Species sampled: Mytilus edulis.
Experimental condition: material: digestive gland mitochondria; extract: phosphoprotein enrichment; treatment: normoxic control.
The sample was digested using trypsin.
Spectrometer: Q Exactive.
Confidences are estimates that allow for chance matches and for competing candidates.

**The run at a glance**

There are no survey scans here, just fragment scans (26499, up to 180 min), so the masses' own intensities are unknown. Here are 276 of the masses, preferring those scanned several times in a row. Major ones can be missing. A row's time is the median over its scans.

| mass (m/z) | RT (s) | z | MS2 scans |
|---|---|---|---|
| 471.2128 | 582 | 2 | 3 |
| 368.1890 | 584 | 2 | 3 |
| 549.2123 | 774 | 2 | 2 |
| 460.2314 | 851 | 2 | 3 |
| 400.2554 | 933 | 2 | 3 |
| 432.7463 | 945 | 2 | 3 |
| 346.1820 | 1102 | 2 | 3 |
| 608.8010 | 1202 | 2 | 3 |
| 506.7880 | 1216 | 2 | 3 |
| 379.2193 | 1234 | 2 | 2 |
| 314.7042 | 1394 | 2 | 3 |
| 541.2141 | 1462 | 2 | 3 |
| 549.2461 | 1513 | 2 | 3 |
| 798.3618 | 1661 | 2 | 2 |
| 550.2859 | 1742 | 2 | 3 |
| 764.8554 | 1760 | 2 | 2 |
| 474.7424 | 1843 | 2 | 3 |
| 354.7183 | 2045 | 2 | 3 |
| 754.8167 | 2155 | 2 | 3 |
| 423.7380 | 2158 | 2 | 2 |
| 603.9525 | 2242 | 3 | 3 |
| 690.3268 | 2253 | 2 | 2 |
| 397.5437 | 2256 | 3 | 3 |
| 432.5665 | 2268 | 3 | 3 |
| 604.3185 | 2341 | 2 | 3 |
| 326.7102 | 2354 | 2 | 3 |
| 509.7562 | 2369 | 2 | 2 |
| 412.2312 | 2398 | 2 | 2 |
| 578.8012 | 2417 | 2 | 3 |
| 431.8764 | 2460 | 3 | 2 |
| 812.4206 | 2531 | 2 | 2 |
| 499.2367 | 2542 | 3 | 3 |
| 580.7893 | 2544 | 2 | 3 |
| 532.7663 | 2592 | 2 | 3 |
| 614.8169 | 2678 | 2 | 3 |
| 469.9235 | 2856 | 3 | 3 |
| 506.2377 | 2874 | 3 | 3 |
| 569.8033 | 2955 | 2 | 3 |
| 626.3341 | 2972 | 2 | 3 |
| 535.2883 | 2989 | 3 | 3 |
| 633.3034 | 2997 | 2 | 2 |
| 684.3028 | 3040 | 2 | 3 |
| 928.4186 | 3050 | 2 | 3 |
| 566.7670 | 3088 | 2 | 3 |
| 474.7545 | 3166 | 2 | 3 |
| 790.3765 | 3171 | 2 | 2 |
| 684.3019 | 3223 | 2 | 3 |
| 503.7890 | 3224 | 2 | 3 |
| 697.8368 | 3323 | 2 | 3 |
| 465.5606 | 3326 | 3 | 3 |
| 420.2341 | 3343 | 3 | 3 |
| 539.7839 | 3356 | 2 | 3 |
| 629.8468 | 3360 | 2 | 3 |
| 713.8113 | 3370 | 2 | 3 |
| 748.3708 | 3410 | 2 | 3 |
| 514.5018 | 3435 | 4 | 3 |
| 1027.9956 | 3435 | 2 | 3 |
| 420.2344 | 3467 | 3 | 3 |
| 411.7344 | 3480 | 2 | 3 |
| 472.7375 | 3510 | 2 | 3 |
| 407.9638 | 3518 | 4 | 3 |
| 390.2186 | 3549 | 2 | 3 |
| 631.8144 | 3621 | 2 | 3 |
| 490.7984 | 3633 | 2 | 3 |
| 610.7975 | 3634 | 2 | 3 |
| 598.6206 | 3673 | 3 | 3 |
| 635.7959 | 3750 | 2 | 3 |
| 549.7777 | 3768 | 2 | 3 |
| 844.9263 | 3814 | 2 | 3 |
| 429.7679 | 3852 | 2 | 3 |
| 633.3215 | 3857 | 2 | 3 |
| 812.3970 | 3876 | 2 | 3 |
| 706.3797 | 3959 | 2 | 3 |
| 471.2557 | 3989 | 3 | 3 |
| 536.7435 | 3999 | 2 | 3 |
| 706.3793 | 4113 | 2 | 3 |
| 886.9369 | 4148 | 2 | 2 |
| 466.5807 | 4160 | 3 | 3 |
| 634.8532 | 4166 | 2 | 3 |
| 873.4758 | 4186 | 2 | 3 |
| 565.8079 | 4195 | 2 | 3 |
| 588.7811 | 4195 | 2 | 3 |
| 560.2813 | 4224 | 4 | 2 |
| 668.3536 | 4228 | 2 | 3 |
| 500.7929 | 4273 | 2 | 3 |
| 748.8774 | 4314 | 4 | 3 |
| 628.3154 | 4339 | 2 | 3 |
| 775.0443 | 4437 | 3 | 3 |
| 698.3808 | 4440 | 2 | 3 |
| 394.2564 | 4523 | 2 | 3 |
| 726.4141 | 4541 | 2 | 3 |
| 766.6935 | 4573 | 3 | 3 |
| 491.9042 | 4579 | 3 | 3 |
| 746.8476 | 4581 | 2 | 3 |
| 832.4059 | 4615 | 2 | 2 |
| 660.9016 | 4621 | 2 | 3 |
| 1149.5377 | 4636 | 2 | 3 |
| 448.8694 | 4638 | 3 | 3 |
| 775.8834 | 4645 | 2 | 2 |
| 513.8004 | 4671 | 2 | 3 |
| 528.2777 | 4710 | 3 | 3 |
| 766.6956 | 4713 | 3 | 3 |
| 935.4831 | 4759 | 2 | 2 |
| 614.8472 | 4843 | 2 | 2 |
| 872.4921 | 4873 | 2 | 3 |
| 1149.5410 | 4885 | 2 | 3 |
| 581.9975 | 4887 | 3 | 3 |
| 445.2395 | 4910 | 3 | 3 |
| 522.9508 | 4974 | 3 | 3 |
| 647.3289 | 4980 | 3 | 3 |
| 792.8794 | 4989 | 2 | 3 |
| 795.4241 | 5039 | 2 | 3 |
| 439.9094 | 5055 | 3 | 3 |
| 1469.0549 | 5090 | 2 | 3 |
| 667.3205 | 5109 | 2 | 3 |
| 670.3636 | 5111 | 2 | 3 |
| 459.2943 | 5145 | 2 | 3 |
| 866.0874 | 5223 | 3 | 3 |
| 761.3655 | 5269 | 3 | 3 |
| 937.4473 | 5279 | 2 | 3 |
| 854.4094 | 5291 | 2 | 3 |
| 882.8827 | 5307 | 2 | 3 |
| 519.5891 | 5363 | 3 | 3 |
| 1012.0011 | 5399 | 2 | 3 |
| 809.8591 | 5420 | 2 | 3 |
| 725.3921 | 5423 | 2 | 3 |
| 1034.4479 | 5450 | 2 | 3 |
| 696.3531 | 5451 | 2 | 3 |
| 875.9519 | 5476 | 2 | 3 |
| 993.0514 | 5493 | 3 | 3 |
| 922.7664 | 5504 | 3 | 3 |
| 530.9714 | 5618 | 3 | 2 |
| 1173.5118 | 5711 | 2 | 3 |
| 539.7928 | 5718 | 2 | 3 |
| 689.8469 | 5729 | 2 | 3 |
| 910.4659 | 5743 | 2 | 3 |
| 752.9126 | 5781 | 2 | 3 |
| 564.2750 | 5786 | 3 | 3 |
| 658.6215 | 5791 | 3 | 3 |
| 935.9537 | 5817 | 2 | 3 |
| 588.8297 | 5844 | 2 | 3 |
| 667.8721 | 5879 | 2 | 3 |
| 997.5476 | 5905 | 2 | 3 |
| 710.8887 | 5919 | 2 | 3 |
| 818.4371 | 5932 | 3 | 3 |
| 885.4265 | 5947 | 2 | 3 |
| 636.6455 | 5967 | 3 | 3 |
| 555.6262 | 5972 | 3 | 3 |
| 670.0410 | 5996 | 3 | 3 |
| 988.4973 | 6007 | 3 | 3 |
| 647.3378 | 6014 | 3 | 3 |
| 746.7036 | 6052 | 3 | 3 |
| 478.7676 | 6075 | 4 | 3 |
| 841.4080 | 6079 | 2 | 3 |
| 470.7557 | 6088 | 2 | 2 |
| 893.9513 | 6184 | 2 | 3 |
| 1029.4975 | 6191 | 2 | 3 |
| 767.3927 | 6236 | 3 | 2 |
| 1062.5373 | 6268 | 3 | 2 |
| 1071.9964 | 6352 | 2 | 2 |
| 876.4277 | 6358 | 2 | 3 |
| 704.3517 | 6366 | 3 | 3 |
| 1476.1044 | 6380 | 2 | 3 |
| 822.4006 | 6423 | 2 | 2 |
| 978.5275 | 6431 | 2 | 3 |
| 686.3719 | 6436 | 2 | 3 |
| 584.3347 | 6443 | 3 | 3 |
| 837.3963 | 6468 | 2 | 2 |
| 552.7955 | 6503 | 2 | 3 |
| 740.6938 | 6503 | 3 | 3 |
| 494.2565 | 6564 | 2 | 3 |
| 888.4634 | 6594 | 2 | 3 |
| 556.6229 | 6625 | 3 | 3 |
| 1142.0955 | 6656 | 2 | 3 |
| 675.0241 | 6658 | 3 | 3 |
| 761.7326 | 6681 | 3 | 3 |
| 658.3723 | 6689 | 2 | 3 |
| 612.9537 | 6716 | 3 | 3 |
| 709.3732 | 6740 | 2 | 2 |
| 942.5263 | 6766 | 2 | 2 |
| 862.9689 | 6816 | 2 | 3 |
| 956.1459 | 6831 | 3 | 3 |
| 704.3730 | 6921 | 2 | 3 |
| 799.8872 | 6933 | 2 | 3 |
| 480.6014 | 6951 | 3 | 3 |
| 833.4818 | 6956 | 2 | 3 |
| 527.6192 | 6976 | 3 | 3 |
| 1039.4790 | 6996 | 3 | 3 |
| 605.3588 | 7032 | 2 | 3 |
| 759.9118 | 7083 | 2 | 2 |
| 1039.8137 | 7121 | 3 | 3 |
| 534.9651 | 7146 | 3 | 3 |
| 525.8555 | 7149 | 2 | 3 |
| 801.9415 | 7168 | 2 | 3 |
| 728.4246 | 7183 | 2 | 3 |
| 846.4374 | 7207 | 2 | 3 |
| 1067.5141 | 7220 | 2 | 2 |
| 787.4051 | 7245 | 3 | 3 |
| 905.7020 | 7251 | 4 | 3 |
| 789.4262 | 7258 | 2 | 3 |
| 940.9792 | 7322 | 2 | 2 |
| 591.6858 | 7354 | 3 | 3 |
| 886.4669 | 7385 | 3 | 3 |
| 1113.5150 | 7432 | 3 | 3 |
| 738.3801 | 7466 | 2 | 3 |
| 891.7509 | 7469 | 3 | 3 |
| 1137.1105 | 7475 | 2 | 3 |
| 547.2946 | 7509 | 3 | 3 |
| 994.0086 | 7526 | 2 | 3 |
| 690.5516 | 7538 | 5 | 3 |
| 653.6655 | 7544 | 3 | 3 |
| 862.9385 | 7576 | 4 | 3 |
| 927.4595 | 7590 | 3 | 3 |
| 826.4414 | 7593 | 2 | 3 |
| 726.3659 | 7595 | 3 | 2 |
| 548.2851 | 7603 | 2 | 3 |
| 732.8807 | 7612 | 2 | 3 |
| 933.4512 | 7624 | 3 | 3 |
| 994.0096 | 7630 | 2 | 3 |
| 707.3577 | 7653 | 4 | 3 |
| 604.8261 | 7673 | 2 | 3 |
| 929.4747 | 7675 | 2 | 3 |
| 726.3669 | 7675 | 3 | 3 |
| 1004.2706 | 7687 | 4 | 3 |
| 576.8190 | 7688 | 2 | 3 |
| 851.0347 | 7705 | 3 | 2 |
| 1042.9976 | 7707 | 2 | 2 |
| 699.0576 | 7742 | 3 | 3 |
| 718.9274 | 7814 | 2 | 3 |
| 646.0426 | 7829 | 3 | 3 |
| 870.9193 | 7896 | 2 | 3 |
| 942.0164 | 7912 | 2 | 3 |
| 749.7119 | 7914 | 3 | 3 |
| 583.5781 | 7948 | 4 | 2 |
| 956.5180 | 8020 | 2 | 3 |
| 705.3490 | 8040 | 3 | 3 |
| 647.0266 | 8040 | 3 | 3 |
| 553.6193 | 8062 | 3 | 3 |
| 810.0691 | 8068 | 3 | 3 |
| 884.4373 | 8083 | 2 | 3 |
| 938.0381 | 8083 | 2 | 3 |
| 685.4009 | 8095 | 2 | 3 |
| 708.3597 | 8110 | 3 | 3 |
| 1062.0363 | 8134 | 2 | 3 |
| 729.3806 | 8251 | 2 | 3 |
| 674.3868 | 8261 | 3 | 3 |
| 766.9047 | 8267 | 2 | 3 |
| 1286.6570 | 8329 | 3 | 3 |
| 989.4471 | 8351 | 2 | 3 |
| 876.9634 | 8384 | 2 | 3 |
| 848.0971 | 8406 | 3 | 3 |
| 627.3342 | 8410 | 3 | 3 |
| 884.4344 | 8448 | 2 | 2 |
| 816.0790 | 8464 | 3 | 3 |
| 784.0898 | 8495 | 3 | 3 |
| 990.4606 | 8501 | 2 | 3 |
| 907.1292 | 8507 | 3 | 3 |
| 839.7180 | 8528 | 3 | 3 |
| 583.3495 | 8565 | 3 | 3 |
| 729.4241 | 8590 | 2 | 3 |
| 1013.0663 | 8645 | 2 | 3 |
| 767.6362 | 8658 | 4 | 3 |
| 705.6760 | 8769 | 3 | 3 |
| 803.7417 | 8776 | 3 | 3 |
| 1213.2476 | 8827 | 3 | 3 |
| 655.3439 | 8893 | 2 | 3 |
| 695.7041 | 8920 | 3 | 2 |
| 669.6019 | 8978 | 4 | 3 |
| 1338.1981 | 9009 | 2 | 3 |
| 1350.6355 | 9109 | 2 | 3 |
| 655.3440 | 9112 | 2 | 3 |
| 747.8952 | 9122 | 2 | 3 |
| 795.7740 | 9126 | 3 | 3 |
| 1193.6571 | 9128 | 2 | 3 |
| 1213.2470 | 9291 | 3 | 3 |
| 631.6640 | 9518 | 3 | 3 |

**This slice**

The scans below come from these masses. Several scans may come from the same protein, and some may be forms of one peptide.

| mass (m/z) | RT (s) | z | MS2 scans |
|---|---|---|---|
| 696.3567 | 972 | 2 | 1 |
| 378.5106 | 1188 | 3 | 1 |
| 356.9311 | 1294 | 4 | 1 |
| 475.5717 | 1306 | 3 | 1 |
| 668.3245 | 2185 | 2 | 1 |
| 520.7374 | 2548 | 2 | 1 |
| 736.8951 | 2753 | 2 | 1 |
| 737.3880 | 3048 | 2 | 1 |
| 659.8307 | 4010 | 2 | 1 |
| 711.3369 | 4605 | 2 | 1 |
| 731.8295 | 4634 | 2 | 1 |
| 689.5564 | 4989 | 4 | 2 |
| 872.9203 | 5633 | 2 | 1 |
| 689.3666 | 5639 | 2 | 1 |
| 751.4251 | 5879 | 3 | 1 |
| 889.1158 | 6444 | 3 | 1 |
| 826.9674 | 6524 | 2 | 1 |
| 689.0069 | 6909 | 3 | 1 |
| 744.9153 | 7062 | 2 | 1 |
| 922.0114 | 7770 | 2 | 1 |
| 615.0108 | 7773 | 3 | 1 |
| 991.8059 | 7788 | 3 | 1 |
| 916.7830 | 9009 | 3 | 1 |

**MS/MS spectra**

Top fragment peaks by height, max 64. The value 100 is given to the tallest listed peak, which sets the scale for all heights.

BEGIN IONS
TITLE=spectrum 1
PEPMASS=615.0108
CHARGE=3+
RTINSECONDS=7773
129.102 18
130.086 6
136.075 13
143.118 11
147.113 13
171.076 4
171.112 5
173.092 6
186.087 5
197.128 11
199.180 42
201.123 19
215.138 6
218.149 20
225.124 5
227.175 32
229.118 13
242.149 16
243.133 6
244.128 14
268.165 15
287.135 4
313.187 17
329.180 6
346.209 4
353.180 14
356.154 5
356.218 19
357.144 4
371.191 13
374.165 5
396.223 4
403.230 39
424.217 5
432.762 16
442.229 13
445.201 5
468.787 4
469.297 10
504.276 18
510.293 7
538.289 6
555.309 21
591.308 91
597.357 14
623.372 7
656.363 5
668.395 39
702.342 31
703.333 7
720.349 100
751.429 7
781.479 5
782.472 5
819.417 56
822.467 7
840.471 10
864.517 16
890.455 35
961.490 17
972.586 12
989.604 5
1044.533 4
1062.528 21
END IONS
Peak assignments: 129.102 (y1-H2O) | 130.086 (y1-NH3) | 143.118 (internal-AV-CO) | 147.113 (y1) | 171.112 (internal-AV) | 173.092 (internal-TA) | 186.087 (internal-GQ) | 197.128 (internal-IT-H2O) | 199.180 (a2) | 201.123 (y2-NH3) | 215.138 (internal-IT) | 218.149 (y2) | 225.124 (internal-LE-H2O) | 227.175 (b2) | 229.118 (internal-VE) | 242.149 (internal-LQ) | 243.133 (internal-LE) | 244.128 (y5-NH3^2+) | 287.135 (internal-TGQ) | 313.187 (internal-LQA) | 329.180 (y3-NH3) | 346.209 (y3) | 353.180 (internal-ELQ-H2O) | 356.218 (b3) | 371.191 (internal-ELQ) | 374.165 (internal-STGQ) | 403.230 (y4) | 442.229 (internal-ELQA) | 469.297 (b4) | 504.276 (y5) | 591.308 (y6) | 597.357 (b5) | 668.395 (b6) | 702.342 (y7-H2O) | 720.349 (y7) | 781.479 (b7) | 819.417 (y8) | 864.517 (b8-H2O) | 890.455 (y9) | 961.490 (y10) | 1044.533 (y11-H2O)
Best hit: LLELQAITAAVESTGQAK, 0.99
Protein: Major vault protein (MEDL_12087, A0A8S3QQT6)

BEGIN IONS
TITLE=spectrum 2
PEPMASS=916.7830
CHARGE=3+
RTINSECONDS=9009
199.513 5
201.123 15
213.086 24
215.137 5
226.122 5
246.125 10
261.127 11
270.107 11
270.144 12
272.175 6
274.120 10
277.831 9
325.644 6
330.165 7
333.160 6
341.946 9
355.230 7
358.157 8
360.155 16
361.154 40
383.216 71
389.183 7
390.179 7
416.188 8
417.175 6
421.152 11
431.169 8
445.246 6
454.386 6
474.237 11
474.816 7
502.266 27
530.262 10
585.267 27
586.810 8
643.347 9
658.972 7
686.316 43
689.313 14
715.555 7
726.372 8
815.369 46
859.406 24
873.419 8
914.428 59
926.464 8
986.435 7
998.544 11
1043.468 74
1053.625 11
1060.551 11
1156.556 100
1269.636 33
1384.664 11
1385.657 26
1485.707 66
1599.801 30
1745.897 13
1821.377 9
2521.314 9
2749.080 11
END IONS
Peak assignments: 201.123 (b2) | 213.086 (internal-PD) | 215.137 (internal-IT) | 246.125 (internal-LC[+57.0215]-CO) | 261.127 (internal-LM[+15.9949]) | 270.107 (internal-GPD) | 274.120 (internal-LC[+57.0215]) | 330.165 (internal-ITD) | 333.160 (a3) | 358.157 (internal-EVE) | 360.155 (internal-PDF) | 361.154 (b3) | 383.216 (y3) | 417.175 (internal-GPDF) | 421.152 (internal-C[+57.0215]LM[+15.9949]) | 474.237 (b4) | 585.267 (y5) | 686.316 (y6) | 689.313 (internal-PDFITD) | 815.369 (y7) | 914.428 (y8) | 1043.468 (y9) | 1156.556 (y10) | 1269.636 (y11) | 1384.664 (y12) | 1485.707 (y13) | 1745.897 (y15)
Best hit: SLC[+57.0215]LM[+15.9949]LGPDFITDIIEVETSDHAR, 0.99
Protein: Major vault protein (MEDL_12087, A0A8S3QQT6)

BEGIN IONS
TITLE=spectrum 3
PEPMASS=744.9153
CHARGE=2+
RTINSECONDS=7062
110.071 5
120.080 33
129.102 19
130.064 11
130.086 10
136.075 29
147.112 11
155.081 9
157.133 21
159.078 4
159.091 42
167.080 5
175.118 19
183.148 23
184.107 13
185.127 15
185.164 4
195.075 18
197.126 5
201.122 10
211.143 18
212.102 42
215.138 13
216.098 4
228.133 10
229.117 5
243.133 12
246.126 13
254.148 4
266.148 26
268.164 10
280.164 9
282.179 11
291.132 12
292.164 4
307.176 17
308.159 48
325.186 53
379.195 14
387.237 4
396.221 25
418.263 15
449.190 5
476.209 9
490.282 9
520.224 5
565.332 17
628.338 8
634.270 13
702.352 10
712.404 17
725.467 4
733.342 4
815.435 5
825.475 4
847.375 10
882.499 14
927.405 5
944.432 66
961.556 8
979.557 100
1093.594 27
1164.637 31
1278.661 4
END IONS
Peak assignments: 120.080 (immonium F) | 129.102 (y1-H2O) | 130.086 (y1-NH3) | 147.112 (y1) | 155.081 (internal-PG) | 157.133 (internal-LA-CO) | 183.148 (internal-PL-CO) | 184.107 (a2) | 185.127 (internal-LA) | 195.075 (b2-NH3) | 197.126 (internal-TL-H2O) | 211.143 (internal-PL) | 212.102 (b2) | 215.138 (internal-TL) | 268.164 (internal-PGL) | 282.179 (internal-PLA) | 307.176 (b3-H2O) | 308.159 (b3-NH3) | 325.186 (b3) | 379.195 (b4-NH3) | 396.221 (b4) | 418.263 (y4) | 490.282 (y9^2+) | 565.332 (y5) | 712.404 (y6) | 825.475 (y7) | 882.499 (y8) | 961.556 (y9-H2O) | 979.557 (y9) | 1093.594 (y10) | 1164.637 (y11)
Best hit: NPLANPGLFFGTLK, 0.99
Protein: Complex I assembly factor ACAD9, mitochondrial (MEDL_4068, A0A8S3PXC1)

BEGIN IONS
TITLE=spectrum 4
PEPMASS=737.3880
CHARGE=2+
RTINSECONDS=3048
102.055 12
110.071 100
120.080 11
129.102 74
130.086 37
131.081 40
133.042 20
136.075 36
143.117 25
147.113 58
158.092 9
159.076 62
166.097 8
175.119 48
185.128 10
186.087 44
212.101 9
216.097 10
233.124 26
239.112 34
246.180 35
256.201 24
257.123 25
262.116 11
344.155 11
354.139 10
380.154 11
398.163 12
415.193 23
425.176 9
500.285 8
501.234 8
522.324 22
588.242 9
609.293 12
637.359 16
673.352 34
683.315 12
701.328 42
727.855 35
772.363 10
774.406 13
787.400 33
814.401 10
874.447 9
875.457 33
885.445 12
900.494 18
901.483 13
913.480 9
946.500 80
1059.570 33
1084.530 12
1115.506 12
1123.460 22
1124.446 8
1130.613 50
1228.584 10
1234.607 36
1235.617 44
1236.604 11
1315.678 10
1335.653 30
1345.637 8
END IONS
Peak assignments: 110.071 (immonium H) | 129.102 (y1-H2O) | 130.086 (y1-NH3) | 131.081 (a2) | 136.075 (immonium Y) | 147.113 (y1) | 158.092 (internal-GQ-CO) | 159.076 (b2) | 185.128 (internal-AL) | 186.087 (internal-GQ) | 216.097 (b3) | 239.112 (internal-TH) | 246.180 (y2) | 257.123 (internal-AGQ) | 344.155 (b4) | 354.139 (internal-THD) | 398.163 (b5-NH3) | 415.193 (b5) | 425.176 (internal-ATHD) | 522.324 (y4) | 637.359 (y5) | 774.406 (y6) | 875.457 (y7) | 946.500 (y8) | 1059.570 (y9) | 1115.506 (b11) | 1130.613 (y10) | 1228.584 (b12) | 1315.678 (y12)
Best hit: SAGQALATHDYIVK, 0.99
Protein: ERGIC1 (MEDL_16667, A0A8S3QZH7) (or a close relative)

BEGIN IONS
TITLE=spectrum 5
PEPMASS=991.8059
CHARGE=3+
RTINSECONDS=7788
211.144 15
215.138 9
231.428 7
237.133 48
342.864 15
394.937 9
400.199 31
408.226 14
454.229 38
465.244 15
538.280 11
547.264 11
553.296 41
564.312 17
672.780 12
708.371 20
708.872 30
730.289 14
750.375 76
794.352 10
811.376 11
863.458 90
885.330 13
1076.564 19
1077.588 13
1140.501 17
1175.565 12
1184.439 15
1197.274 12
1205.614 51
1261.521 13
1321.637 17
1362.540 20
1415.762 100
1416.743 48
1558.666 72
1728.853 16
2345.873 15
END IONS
Peak assignments: 211.144 (internal-PI) | 237.133 (internal-VH) | 408.226 (y4) | 454.229 (internal-PIEN) | 465.244 (y5) | 553.296 (internal-PIENV) | 564.312 (y6) | 672.780 (b12-H2O^2+) | 708.371 (y14^2+) | 708.872 (y14^2+ iso1) | 730.289 (b13^2+) | 750.375 (y8) | 863.458 (y9) | 1076.564 (y11) | 1205.614 (y12) | 1362.540 (b12) | 1415.762 (y14) | 1558.666 (b14)
Best hit: GSNTC[+57.0215]EVHFDNTPVPIENVIGEVGGGFK, 0.90
Protein: Complex I assembly factor ACAD9, mitochondrial (MEDL_4068, A0A8S3PXC1)

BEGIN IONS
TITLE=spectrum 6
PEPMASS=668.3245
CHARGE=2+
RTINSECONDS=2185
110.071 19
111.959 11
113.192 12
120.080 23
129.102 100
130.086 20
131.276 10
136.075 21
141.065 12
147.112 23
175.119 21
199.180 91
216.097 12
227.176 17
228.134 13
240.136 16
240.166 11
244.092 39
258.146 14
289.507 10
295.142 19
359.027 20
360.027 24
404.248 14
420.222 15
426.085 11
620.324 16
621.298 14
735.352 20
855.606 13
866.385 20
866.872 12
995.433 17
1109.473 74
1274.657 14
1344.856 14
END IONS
Peak assignments: 129.102 (y1-H2O) | 130.086 (y1-NH3) | 147.112 (y1) | 199.180 (a2) | 216.097 (internal-NE-CO) | 227.176 (b2) | 228.134 (internal-LN) | 244.092 (internal-NE) | 258.146 (y2-H2O) | 404.248 (y3) | 620.324 (y5) | 735.352 (y6) | 866.385 (y7) | 995.433 (y8) | 1109.473 (y9)
Best hit: LLNEMDSEKEK, 0.99
Protein: Major vault protein (MEDL_12087, A0A8S3QQT6)

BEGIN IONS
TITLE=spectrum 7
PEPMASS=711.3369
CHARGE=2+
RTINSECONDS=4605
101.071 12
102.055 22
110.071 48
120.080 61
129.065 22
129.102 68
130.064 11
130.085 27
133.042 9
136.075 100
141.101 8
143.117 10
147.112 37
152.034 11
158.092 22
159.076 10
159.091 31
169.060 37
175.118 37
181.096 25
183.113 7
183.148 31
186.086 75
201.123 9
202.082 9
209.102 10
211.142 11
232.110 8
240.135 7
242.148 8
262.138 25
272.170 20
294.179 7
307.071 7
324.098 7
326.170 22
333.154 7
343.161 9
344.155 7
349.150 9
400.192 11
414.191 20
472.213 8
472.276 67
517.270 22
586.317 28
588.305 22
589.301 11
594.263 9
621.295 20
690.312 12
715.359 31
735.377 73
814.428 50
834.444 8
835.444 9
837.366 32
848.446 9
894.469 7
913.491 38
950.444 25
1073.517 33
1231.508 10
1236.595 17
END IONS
Peak assignments: 101.071 (immonium Q) | 102.055 (immonium E) | 129.102 (y1-H2O) | 130.085 (y1-NH3) | 133.042 (immonium C(cam)) | 136.075 (immonium Y) | 147.112 (y1) | 158.092 (a2) | 169.060 (b2-NH3) | 183.148 (internal-PL-CO) | 186.086 (b2) | 211.142 (internal-PL) | 262.138 (y2) | 324.098 (internal-YC[+57.0215]) | 326.170 (internal-PLD) | 343.161 (internal-VEN) | 349.150 (b3) | 472.276 (y4) | 586.317 (y5) | 715.359 (y6) | 814.428 (y7) | 913.491 (y8) | 1073.517 (y9) | 1236.595 (y10)
Best hit: GQYC[+57.0215]VVENPLDK, 0.99
Protein: Major vault protein (MEDL_12087, A0A8S3QQT6)

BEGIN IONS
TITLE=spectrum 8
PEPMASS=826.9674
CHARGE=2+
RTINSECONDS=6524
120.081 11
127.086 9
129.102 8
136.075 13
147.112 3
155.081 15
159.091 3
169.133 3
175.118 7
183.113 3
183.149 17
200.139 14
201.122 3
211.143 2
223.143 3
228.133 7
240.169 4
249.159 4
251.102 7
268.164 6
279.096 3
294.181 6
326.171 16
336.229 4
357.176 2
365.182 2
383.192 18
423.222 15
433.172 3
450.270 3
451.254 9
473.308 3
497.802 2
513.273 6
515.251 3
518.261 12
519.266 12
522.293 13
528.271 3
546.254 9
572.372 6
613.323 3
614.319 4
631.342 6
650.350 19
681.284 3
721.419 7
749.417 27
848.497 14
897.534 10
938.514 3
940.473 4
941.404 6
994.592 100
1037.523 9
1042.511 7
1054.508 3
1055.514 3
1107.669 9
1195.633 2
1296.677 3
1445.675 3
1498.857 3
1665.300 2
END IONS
Peak assignments: 127.086 (a2) | 129.102 (y1-H2O) | 136.075 (immonium Y) | 147.112 (y1) | 155.081 (b2) | 240.169 (a3) | 268.164 (b3) | 294.181 (internal-PPV) | 326.171 (internal-PID) | 357.176 (internal-EVQ) | 365.182 (b4-H2O) | 383.192 (b4) | 423.222 (internal-PPVE) | 473.308 (y4) | 497.802 (y9^2+) | 518.261 (a5) | 522.293 (internal-PPVEV) | 546.254 (b5) | 572.372 (y5) | 650.350 (internal-PPVEVQ) | 897.534 (y8) | 994.592 (y9) | 1107.669 (y10) | 1498.857 (y13)
Best hit: GPIDYIPPVEVQVVK, 0.99
Protein: Major vault protein (MEDL_12087, A0A8S3QQT6)

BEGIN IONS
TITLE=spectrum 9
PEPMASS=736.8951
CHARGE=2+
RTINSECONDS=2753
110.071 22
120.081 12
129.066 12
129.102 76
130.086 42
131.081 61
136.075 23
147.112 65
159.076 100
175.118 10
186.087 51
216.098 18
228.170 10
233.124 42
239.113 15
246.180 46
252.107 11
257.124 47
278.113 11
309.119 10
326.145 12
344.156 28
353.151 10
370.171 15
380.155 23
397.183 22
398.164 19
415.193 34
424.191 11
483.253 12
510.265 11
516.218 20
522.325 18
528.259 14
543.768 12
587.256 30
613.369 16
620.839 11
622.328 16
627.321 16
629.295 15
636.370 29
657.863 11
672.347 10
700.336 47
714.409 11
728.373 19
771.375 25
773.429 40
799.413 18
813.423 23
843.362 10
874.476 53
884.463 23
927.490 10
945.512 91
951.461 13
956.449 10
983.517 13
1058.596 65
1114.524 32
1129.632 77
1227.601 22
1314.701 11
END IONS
Peak assignments: 110.071 (immonium H) | 129.066 (internal-AG) | 129.102 (y1-H2O) | 130.086 (y1-NH3) | 131.081 (a2) | 136.075 (immonium Y) | 147.112 (y1) | 159.076 (b2) | 186.087 (internal-GQ) | 216.098 (b3) | 228.170 (y2-H2O) | 239.113 (internal-TH) | 246.180 (y2) | 252.107 (internal-HN) | 257.124 (internal-AGQ) | 278.113 (internal-NY) | 326.145 (b4-H2O) | 344.156 (b4) | 397.183 (b5-H2O) | 398.164 (b5-NH3) | 415.193 (b5) | 424.191 (internal-ATHN) | 510.265 (b6-H2O) | 516.218 (internal-THNY) | 522.325 (y4) | 620.839 (y11-NH3^2+) | 636.370 (y5) | 657.863 (y12^2+) | 773.429 (y6) | 874.476 (y7) | 945.512 (y8) | 951.461 (b10) | 1058.596 (y9) | 1114.524 (b11) | 1129.632 (y10) | 1227.601 (b12) | 1314.701 (y12)
Best hit: SAGQALATHNYIVK, 0.99
Protein: ERGIC1 (MEDL_16667, A0A8S3QZH7)

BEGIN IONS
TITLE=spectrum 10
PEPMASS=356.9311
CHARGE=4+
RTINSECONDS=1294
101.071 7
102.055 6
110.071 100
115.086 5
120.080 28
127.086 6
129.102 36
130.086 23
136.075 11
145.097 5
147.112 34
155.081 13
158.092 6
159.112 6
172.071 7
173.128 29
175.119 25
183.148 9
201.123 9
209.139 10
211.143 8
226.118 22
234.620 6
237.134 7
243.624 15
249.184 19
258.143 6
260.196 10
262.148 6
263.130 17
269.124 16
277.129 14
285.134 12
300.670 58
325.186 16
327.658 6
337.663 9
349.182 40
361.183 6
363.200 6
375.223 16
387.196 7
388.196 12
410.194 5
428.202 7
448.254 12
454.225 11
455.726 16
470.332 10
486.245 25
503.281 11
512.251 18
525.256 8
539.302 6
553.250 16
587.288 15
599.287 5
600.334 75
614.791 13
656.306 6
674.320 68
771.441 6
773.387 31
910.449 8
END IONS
Peak assignments: 110.071 (immonium H) | 120.080 (immonium F) | 158.092 (y1-NH3) | 175.119 (y1) | 234.620 (y4-H2O^2+) | 243.624 (y4^2+) | 262.148 (y2) | 269.124 (internal-PGN) | 337.663 (y6^2+) | 349.182 (y3) | 387.196 (y7^2+) | 410.194 (y11^3+) | 455.726 (y8^2+) | 486.245 (y4) | 553.250 (internal-PGNFH) | 587.288 (y5) | 614.791 (y11^2+) | 656.306 (y6-H2O) | 674.320 (y6) | 773.387 (y7) | 910.449 (y8)
Best hit: VPGNFHVSTHSSR, 0.99
Protein: ERGIC1 (MEDL_16667, A0A8S3QZH7)

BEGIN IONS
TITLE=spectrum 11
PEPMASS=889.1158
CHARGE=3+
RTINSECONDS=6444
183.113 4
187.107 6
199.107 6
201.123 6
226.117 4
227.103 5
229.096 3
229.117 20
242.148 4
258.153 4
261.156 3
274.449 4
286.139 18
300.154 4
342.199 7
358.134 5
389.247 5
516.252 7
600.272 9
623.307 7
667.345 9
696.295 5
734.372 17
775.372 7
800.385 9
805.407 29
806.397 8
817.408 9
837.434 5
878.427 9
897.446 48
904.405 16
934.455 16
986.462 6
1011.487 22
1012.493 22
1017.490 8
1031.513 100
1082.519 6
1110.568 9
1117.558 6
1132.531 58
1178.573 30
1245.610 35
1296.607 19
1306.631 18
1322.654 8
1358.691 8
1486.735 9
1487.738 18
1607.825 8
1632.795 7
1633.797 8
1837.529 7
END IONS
Peak assignments: 199.107 (internal-TP) | 201.123 (internal-ID-CO) | 226.117 (internal-PQ) | 227.103 (internal-PE) | 229.117 (internal-ID) | 242.148 (internal-LQ) | 258.153 (b2) | 342.199 (internal-IDL) | 516.252 (y10^2+) | 623.307 (b10^2+) | 734.372 (y7) | 775.372 (b6) | 805.407 (y8) | 817.408 (b13^2+) | 904.405 (b7) | 934.455 (y9) | 1017.490 (b8) | 1031.513 (y10) | 1082.519 (y19-H2O^2+) | 1132.531 (b9) | 1178.573 (y11) | 1245.610 (b10) | 1306.631 (y12) | 1358.691 (b11) | 1486.735 (b12) | 1487.738 (b12 iso1) | 1633.797 (b13)
Best hit: RTPQYEEIDLLQFPEATQTTGAR selected as M+1, 0.99
Protein: SHANK (MEDL_37135, A0A8S3SQU6)

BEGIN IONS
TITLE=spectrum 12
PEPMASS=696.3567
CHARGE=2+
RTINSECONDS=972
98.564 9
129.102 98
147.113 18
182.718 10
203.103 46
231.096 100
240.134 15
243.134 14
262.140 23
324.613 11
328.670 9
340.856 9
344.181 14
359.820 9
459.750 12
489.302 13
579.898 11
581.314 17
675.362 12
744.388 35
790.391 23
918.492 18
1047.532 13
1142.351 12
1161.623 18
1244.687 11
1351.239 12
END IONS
Peak assignments: 129.102 (y1-H2O) | 147.113 (y1) | 203.103 (a2) | 231.096 (b2) | 243.134 (internal-EI) | 262.140 (y2) | 344.181 (b3) | 459.750 (y8^2+) | 489.302 (y4) | 675.362 (y6) | 790.391 (y7) | 918.492 (y8) | 1047.532 (y9)
Best hit: TEIEKDGEKVDK selected as M+1, 0.99
Protein: Complex I assembly factor ACAD9, mitochondrial (MEDL_4068, A0A8S3PXC1)

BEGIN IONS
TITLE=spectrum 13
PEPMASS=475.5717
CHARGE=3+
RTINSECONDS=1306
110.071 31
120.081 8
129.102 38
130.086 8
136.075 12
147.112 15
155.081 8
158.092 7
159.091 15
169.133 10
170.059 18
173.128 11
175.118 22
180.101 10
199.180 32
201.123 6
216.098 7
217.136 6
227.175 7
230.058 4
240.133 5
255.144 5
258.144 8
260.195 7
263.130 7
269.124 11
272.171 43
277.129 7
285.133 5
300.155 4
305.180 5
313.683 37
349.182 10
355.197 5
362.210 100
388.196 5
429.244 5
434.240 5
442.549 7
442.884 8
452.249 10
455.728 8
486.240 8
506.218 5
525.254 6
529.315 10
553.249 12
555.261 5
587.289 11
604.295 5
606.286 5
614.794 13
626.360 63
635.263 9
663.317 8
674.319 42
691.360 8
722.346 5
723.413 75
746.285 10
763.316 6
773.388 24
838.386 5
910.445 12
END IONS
The same neutral mass as scan 10, in a different charge state and at about the same time. The peaks in common include scan 10's y3, y4, y5, y6, y7, y8, y8^2+ and y11^2+.
Peak assignments: 110.071 (immonium H) | 120.081 (immonium F) | 158.092 (y1-NH3) | 169.133 (a2) | 175.118 (y1) | 269.124 (internal-PGN) | 349.182 (y3) | 442.549 (y12^3+) | 442.884 (y12^3+ iso1) | 455.728 (y8^2+) | 486.240 (y4) | 553.249 (internal-PGNFH) | 587.289 (y5) | 614.794 (y11^2+) | 663.317 (y12^2+) | 674.319 (y6) | 773.388 (y7) | 910.445 (y8)
Best hit: VPGNFHVSTHSSR, 0.99
Protein: ERGIC1 (MEDL_16667, A0A8S3QZH7)

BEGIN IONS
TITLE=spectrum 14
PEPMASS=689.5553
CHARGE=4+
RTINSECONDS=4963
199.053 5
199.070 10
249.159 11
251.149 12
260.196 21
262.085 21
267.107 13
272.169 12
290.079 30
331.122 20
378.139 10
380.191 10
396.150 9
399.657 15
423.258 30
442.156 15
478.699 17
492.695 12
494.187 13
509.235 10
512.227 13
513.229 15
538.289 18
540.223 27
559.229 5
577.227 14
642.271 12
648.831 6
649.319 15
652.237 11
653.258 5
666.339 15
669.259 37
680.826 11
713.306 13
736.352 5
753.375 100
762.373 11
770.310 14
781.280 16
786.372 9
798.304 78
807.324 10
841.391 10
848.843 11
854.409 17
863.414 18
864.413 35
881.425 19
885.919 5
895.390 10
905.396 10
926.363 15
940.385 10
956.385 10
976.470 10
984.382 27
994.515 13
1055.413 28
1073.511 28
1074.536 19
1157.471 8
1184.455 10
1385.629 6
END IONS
Peak assignments: -
Best hit: unidentified

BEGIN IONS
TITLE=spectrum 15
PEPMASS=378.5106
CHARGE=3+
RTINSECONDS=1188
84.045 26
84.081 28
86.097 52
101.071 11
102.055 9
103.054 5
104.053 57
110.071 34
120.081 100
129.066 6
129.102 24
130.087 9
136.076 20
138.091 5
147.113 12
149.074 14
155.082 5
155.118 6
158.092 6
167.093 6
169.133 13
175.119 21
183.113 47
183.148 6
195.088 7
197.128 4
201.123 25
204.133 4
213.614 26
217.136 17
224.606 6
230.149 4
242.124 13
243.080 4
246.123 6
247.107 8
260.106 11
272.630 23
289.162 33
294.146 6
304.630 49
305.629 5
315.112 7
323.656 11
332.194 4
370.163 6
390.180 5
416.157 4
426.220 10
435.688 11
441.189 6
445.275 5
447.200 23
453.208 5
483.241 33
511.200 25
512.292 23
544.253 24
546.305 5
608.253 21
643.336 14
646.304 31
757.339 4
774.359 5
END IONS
Peak assignments: 84.045 (immonium E-H2O) | 101.071 (immonium Q) | 102.055 (a1) | 104.053 (immonium M) | 110.071 (immonium H) | 136.076 (immonium Y) | 158.092 (y1-NH3) | 175.119 (y1) | 201.123 (a2) | 213.614 (y4^2+) | 242.124 (y5^2+) | 289.162 (y3) | 323.656 (y6^2+) | 426.220 (y4) | 453.208 (y8^2+) | 483.241 (y5) | 646.304 (y6) | 757.339 (y7-NH3) | 774.359 (y7)
Best hit: EVMQYGHGGR, 0.99
Protein: ERGIC1 (MEDL_16667, A0A8S3QZH7)

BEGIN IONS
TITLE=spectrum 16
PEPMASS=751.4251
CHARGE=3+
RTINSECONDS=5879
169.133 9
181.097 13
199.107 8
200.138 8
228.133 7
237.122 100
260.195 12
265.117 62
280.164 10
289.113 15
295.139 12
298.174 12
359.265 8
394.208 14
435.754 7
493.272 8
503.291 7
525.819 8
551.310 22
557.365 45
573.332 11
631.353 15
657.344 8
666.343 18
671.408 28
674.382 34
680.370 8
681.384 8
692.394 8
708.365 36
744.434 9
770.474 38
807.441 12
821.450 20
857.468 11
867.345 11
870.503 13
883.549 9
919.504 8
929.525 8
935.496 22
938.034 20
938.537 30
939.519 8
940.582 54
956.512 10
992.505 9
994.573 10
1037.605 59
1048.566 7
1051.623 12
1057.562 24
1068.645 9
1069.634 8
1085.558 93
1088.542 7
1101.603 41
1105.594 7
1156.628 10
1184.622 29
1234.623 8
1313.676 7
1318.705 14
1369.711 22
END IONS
Peak assignments: 181.097 (internal-PT-H2O) | 199.107 (internal-PT) | 200.138 (internal-VQ-CO) | 228.133 (internal-VQ) | 237.122 (a2) | 260.195 (y2) | 265.117 (b2) | 280.164 (internal-PTV-H2O) | 298.174 (internal-PTV) | 359.265 (y3) | 525.819 (y10-H2O^2+) | 557.365 (y5) | 631.353 (b5) | 671.408 (y6) | 708.365 (internal-PRPEVE) | 770.474 (y7) | 883.549 (y8) | 929.525 (y17-NH3^2+) | 938.034 (y17^2+) | 938.537 (y17^2+ iso1) | 940.582 (y9) | 956.512 (b8) | 994.573 (y18^2+) | 1051.623 (y10-NH3) | 1057.562 (a9) | 1068.645 (y10) | 1085.558 (b9) | 1156.628 (a10) | 1184.622 (b10) | 1369.711 (b12)
Best hit: TYIPRPEVEVQGIVNPTVLK, 0.99
Protein: Major vault protein (MEDL_12087, A0A8S3QQT6)

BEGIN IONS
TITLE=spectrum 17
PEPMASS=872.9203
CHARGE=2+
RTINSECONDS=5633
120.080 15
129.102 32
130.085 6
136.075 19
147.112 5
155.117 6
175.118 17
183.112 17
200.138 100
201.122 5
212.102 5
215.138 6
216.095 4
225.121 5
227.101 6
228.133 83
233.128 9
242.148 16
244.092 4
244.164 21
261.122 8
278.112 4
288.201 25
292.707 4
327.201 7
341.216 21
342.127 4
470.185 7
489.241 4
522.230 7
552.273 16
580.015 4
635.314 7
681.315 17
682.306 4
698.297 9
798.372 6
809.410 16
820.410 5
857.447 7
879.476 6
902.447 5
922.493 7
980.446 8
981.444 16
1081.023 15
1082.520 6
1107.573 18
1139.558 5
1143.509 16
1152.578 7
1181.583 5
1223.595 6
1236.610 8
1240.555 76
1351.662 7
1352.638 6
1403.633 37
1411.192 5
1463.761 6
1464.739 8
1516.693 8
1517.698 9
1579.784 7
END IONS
Peak assignments: 136.075 (immonium Y) | 175.118 (y1) | 200.138 (a2) | 228.133 (b2) | 233.128 (internal-YP-CO) | 261.122 (internal-YP) | 341.216 (b3) | 980.446 (y7) | 981.444 (y7 iso1) | 1143.509 (y8) | 1240.555 (y9) | 1403.633 (y10) | 1516.693 (y11) | 1517.698 (y11 iso1)
Best hit: NIIYPYQYTYSYR selected as M+1, 0.99
Protein: ERGIC1 (MEDL_16667, A0A8S3QZH7)

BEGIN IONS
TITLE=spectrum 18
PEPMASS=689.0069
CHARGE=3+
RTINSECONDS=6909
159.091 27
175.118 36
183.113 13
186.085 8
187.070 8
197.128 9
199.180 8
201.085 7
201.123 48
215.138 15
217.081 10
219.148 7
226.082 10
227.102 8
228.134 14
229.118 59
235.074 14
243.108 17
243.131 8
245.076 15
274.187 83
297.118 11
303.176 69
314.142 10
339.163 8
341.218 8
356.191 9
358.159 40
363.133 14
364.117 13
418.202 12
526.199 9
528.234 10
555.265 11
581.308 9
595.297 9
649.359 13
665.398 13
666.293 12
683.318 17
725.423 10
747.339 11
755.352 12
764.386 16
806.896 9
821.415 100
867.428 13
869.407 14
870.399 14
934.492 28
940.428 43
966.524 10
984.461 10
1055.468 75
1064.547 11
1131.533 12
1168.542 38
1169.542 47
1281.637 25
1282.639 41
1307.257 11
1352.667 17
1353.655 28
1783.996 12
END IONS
Peak assignments: 159.091 (immonium W) | 175.118 (y1) | 187.070 (internal-DA) | 201.123 (a2) | 215.138 (internal-EL-CO) | 217.081 (internal-DE-CO) | 228.134 (internal-LN) | 229.118 (b2) | 243.108 (internal-NQ) | 243.131 (internal-EL) | 245.076 (internal-DE) | 303.176 (y2) | 314.142 (internal-NQA) | 356.191 (internal-LNQ) | 358.159 (b3) | 418.202 (y3) | 528.234 (y8^2+) | 555.265 (y4) | 666.293 (y5-NH3) | 683.318 (y5) | 869.407 (y6) | 940.428 (y7) | 1055.468 (y8) | 1168.542 (y9) | 1169.542 (y9 iso1) | 1281.637 (y10) | 1352.667 (y11)
Best hit: IDELNQALIDAWQHDQR, 0.99
Protein: VPS35 endosomal protein sorting factor-like (MEDL_30269, A0A8S3S580)

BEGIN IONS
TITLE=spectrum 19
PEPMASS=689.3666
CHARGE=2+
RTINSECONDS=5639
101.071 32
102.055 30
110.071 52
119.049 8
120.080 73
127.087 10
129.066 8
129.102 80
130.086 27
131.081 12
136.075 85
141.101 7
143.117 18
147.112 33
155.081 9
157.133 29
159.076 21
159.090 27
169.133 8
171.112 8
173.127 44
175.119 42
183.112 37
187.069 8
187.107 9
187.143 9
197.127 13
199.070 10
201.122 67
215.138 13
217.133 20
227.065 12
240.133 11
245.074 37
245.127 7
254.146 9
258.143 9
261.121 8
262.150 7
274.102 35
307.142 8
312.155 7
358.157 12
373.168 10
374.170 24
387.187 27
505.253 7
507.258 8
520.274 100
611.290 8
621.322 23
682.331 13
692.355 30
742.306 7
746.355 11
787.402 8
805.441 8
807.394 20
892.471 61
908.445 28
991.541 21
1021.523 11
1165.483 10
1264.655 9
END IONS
Peak assignments: 102.055 (immonium E) | 120.080 (immonium F) | 129.102 (y1-H2O) | 130.086 (y1-NH3) | 147.112 (y1) | 173.127 (a2) | 183.112 (b2-H2O) | 201.122 (b2) | 254.146 (b3-H2O) | 258.143 (y2-H2O) | 274.102 (internal-SAD) | 373.168 (internal-SADV) | 374.170 (internal-PFE) | 387.187 (b4) | 520.274 (y4) | 621.322 (y5) | 692.355 (y6) | 805.441 (y7) | 892.471 (y8) | 991.541 (y9)
Best hit: LSADVSIATPFEK, 0.99
Protein: Vitellogenin domain-containing protein (MEDL_25644, A0A8S3RR39)

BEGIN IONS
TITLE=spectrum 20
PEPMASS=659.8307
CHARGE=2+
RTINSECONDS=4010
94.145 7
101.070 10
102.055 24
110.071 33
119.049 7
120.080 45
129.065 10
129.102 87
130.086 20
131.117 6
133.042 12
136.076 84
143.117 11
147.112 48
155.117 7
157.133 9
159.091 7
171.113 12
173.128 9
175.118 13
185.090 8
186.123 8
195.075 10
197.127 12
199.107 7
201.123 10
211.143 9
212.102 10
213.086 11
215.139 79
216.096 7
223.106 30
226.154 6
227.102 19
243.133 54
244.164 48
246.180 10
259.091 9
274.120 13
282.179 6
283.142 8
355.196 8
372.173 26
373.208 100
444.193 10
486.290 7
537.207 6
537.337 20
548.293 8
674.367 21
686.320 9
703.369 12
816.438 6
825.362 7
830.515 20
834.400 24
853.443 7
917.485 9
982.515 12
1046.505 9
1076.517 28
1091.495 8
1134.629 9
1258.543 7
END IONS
Peak assignments: 102.055 (immonium E) | 129.102 (y1-H2O) | 130.086 (y1-NH3) | 133.042 (immonium C(cam)) | 147.112 (y1) | 215.139 (a2) | 243.133 (b2) | 355.196 (y3-H2O) | 372.173 (b3) | 373.208 (y3) | 486.290 (y4) | 674.367 (y6) | 834.400 (y7) | 1076.517 (y9)
Best hit: IEELC[+57.0215]TSIPEK, 0.95
Protein: Vitellogenin domain-containing protein (MEDL_25644, A0A8S3RR39)

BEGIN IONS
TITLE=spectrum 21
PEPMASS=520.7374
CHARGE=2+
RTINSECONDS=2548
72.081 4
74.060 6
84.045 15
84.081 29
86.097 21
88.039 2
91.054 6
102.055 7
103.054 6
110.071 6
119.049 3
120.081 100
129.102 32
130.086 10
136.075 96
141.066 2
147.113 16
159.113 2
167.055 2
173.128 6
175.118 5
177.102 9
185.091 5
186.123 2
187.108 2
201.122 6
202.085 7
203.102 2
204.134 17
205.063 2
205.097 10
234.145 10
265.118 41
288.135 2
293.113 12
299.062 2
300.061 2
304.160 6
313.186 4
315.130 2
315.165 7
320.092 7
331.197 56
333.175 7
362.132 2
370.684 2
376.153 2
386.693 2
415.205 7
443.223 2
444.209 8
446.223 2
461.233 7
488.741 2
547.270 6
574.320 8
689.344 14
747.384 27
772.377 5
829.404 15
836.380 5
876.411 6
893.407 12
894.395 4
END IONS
Peak assignments: 84.045 (immonium E-H2O) | 84.081 (immonium K-NH3) | 86.097 (immonium L/I) | 88.039 (immonium D) | 102.055 (immonium E) | 120.081 (immonium F) | 129.102 (y1-H2O) | 130.086 (y1-NH3) | 147.113 (y1) | 177.102 (a2) | 186.123 (y2-H2O) | 187.108 (y2-NH3) | 204.134 (y2) | 205.097 (b2) | 288.135 (b3-CH4SO) | 315.130 (internal-QEG) | 315.165 (y3-H2O) | 320.092 (internal-GM[+15.9949]D) | 333.175 (y3) | 376.153 (internal-M[+15.9949]DL) | 443.223 (y4-H2O) | 444.209 (y4-NH3) | 461.233 (y4) | 488.741 (prec-CH4SO^2+) | 574.320 (y5) | 689.344 (y6) | 772.377 (y7-CH4SO) | 829.404 (y8-CH4SO) | 836.380 (y7) | 893.407 (y8)
Best hit: FGM[+15.9949]DLQEGK, 0.99
Protein: ERGIC1 (MEDL_16667, A0A8S3QZH7)
Probable second peptide in the scan: YESLTDPSK, 2+, precursor 520.25. Ions: 234.145 (y2) | 293.113 (b2) | 331.197 (y3) | 446.223 (y4) | 547.270 (y5) | 747.384 (y7)

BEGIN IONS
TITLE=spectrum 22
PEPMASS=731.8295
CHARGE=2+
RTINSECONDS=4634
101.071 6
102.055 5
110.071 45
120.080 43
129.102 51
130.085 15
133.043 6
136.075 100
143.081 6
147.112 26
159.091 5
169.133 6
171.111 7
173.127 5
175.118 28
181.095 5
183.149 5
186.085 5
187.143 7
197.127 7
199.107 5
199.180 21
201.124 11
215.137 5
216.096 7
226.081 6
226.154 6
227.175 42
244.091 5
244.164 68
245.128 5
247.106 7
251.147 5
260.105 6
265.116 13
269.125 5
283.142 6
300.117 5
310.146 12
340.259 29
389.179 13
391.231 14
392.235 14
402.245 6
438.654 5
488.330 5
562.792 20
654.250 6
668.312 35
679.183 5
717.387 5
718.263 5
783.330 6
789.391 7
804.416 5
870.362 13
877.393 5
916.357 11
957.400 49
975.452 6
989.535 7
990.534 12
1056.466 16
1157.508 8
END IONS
Peak assignments: 136.075 (immonium Y) | 143.081 (b2) | 159.091 (immonium W) | 175.118 (y1) | 389.179 (b4-H2O) | 668.312 (y5) | 783.330 (y6) | 870.362 (y7) | 957.400 (y8) | 1056.466 (y9) | 1157.508 (y10)
Best hit: AAYTVSSN[+0.9840]GWYSR, 0.99
Protein: Vitellogenin domain-containing protein (MEDL_25644, A0A8S3RR39)

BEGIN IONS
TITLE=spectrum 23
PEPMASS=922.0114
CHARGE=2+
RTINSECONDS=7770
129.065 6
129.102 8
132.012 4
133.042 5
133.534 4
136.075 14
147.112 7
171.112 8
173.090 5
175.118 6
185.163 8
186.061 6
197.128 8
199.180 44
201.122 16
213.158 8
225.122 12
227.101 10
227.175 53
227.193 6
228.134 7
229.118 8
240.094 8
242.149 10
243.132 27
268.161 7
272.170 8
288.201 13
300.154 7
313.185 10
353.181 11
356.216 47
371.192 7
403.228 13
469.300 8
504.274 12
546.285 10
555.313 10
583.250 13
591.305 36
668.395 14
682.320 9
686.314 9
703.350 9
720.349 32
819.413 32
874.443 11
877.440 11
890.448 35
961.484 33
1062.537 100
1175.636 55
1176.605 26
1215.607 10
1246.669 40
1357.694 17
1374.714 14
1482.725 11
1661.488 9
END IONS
The same neutral mass as scan 1, at another charge and at about the same time. Shared peaks include scan 1's y1, y4, y5, y6, y7, y8, y9 and y10.
Peak assignments: 129.102 (y1-H2O) | 147.112 (y1) | 171.112 (internal-AV) | 173.090 (internal-TA) | 199.180 (a2) | 201.122 (y2-NH3) | 225.122 (internal-LE-H2O) | 227.175 (b2) | 229.118 (internal-VE) | 242.149 (internal-LQ) | 243.132 (internal-LE) | 300.154 (internal-AVE) | 313.185 (internal-LQA) | 353.181 (internal-ELQ-H2O) | 356.216 (b3) | 371.192 (internal-ELQ) | 403.228 (y4) | 469.300 (b4) | 504.274 (y5) | 591.305 (y6) | 668.395 (b6) | 720.349 (y7) | 819.413 (y8) | 890.448 (y9) | 961.484 (y10) | 1062.537 (y11) | 1246.669 (y13) | 1357.694 (y14-NH3) | 1374.714 (y14)
Best hit: LLELQAITAAVESTGQAK, 0.99
Protein: Major vault protein (MEDL_12087, A0A8S3QQT6)

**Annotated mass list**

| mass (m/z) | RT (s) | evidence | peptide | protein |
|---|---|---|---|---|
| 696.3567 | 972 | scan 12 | TEIEKDGEKVDK selected as M+1 | Complex I assembly factor ACAD9, mitochondrial (A0A8S3PXC1) |
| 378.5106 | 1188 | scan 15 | EVMQYGHGGR | ERGIC1 (A0A8S3QZH7) |
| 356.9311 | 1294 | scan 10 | VPGNFHVSTHSSR | ERGIC1 (A0A8S3QZH7) |
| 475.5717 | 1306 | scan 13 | VPGNFHVSTHSSR | ERGIC1 (A0A8S3QZH7) |
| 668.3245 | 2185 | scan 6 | LLNEMDSEKEK | Major vault protein (A0A8S3QQT6) |
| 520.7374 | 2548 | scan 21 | FGM[+15.9949]DLQEGK | ERGIC1 (A0A8S3QZH7) |
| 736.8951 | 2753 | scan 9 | SAGQALATHNYIVK | ERGIC1 (A0A8S3QZH7) |
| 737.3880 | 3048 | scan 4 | SAGQALATHDYIVK | ERGIC1 (A0A8S3QZH7) (or a close relative) |
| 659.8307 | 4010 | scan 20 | IEELC[+57.0215]TSIPEK | Vitellogenin domain-containing protein (A0A8S3RR39) |
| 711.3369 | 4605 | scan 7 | GQYC[+57.0215]VVENPLDK | Major vault protein (A0A8S3QQT6) |
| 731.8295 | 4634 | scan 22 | AAYTVSSN[+0.9840]GWYSR | Vitellogenin domain-containing protein (A0A8S3RR39) |
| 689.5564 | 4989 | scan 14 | unlabelled | - |
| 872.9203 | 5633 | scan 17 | NIIYPYQYTYSYR selected as M+1 | ERGIC1 (A0A8S3QZH7) |
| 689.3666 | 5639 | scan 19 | LSADVSIATPFEK | Vitellogenin domain-containing protein (A0A8S3RR39) |
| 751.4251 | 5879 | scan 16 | TYIPRPEVEVQGIVNPTVLK | Major vault protein (A0A8S3QQT6) |
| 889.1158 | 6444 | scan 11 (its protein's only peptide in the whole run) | RTPQYEEIDLLQFPEATQTTGAR selected as M+1 | SHANK (A0A8S3SQU6) (rests on one peptide) |
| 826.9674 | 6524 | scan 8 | GPIDYIPPVEVQVVK | Major vault protein (A0A8S3QQT6) |
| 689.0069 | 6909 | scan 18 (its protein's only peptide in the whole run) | IDELNQALIDAWQHDQR | VPS35 endosomal protein sorting factor-like (A0A8S3S580) (rests on one peptide) |
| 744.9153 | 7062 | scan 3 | NPLANPGLFFGTLK | Complex I assembly factor ACAD9, mitochondrial (A0A8S3PXC1) |
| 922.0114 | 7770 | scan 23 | LLELQAITAAVESTGQAK | Major vault protein (A0A8S3QQT6) |
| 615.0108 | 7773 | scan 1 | LLELQAITAAVESTGQAK | Major vault protein (A0A8S3QQT6) |
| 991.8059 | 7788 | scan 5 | GSNTC[+57.0215]EVHFDNTPVPIENVIGEVGGGFK | Complex I assembly factor ACAD9, mitochondrial (A0A8S3PXC1) |
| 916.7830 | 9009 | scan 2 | SLC[+57.0215]LM[+15.9949]LGPDFITDIIEVETSDHAR | Major vault protein (A0A8S3QQT6) |

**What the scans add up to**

- Scans 1, 2, 6, 7, 8, 16 and 23: 6 peptides of Major vault protein (MEDL_12087, A0A8S3QQT6). These scans cover residues 889-908, 1018-1029, 1100-1114, 1257-1280, 1403-1413 and 1416-1433 of its 1565 residues.
- Scans 3, 5 and 12: 3 peptides of Complex I assembly factor ACAD9, mitochondrial (MEDL_4068, A0A8S3PXC1). These scans cover residues 763-774, 800-827 and 990-1003 of its 1154 residues.
- Scans 4, 9, 10, 13, 15, 17 and 21: 6 peptides of ERGIC1 (MEDL_16667, A0A8S3QZH7). These scans cover residues 125-137, 154-162, 177-190 and 237-259 of its 325 residues. 1 of the peptides could also come from a close relative.
- Scans 19, 20 and 22: 3 peptides of Vitellogenin domain-containing protein (MEDL_25644, A0A8S3RR39). These scans cover residues 129-139, 156-168 and 1990-2002 of its 2195 residues.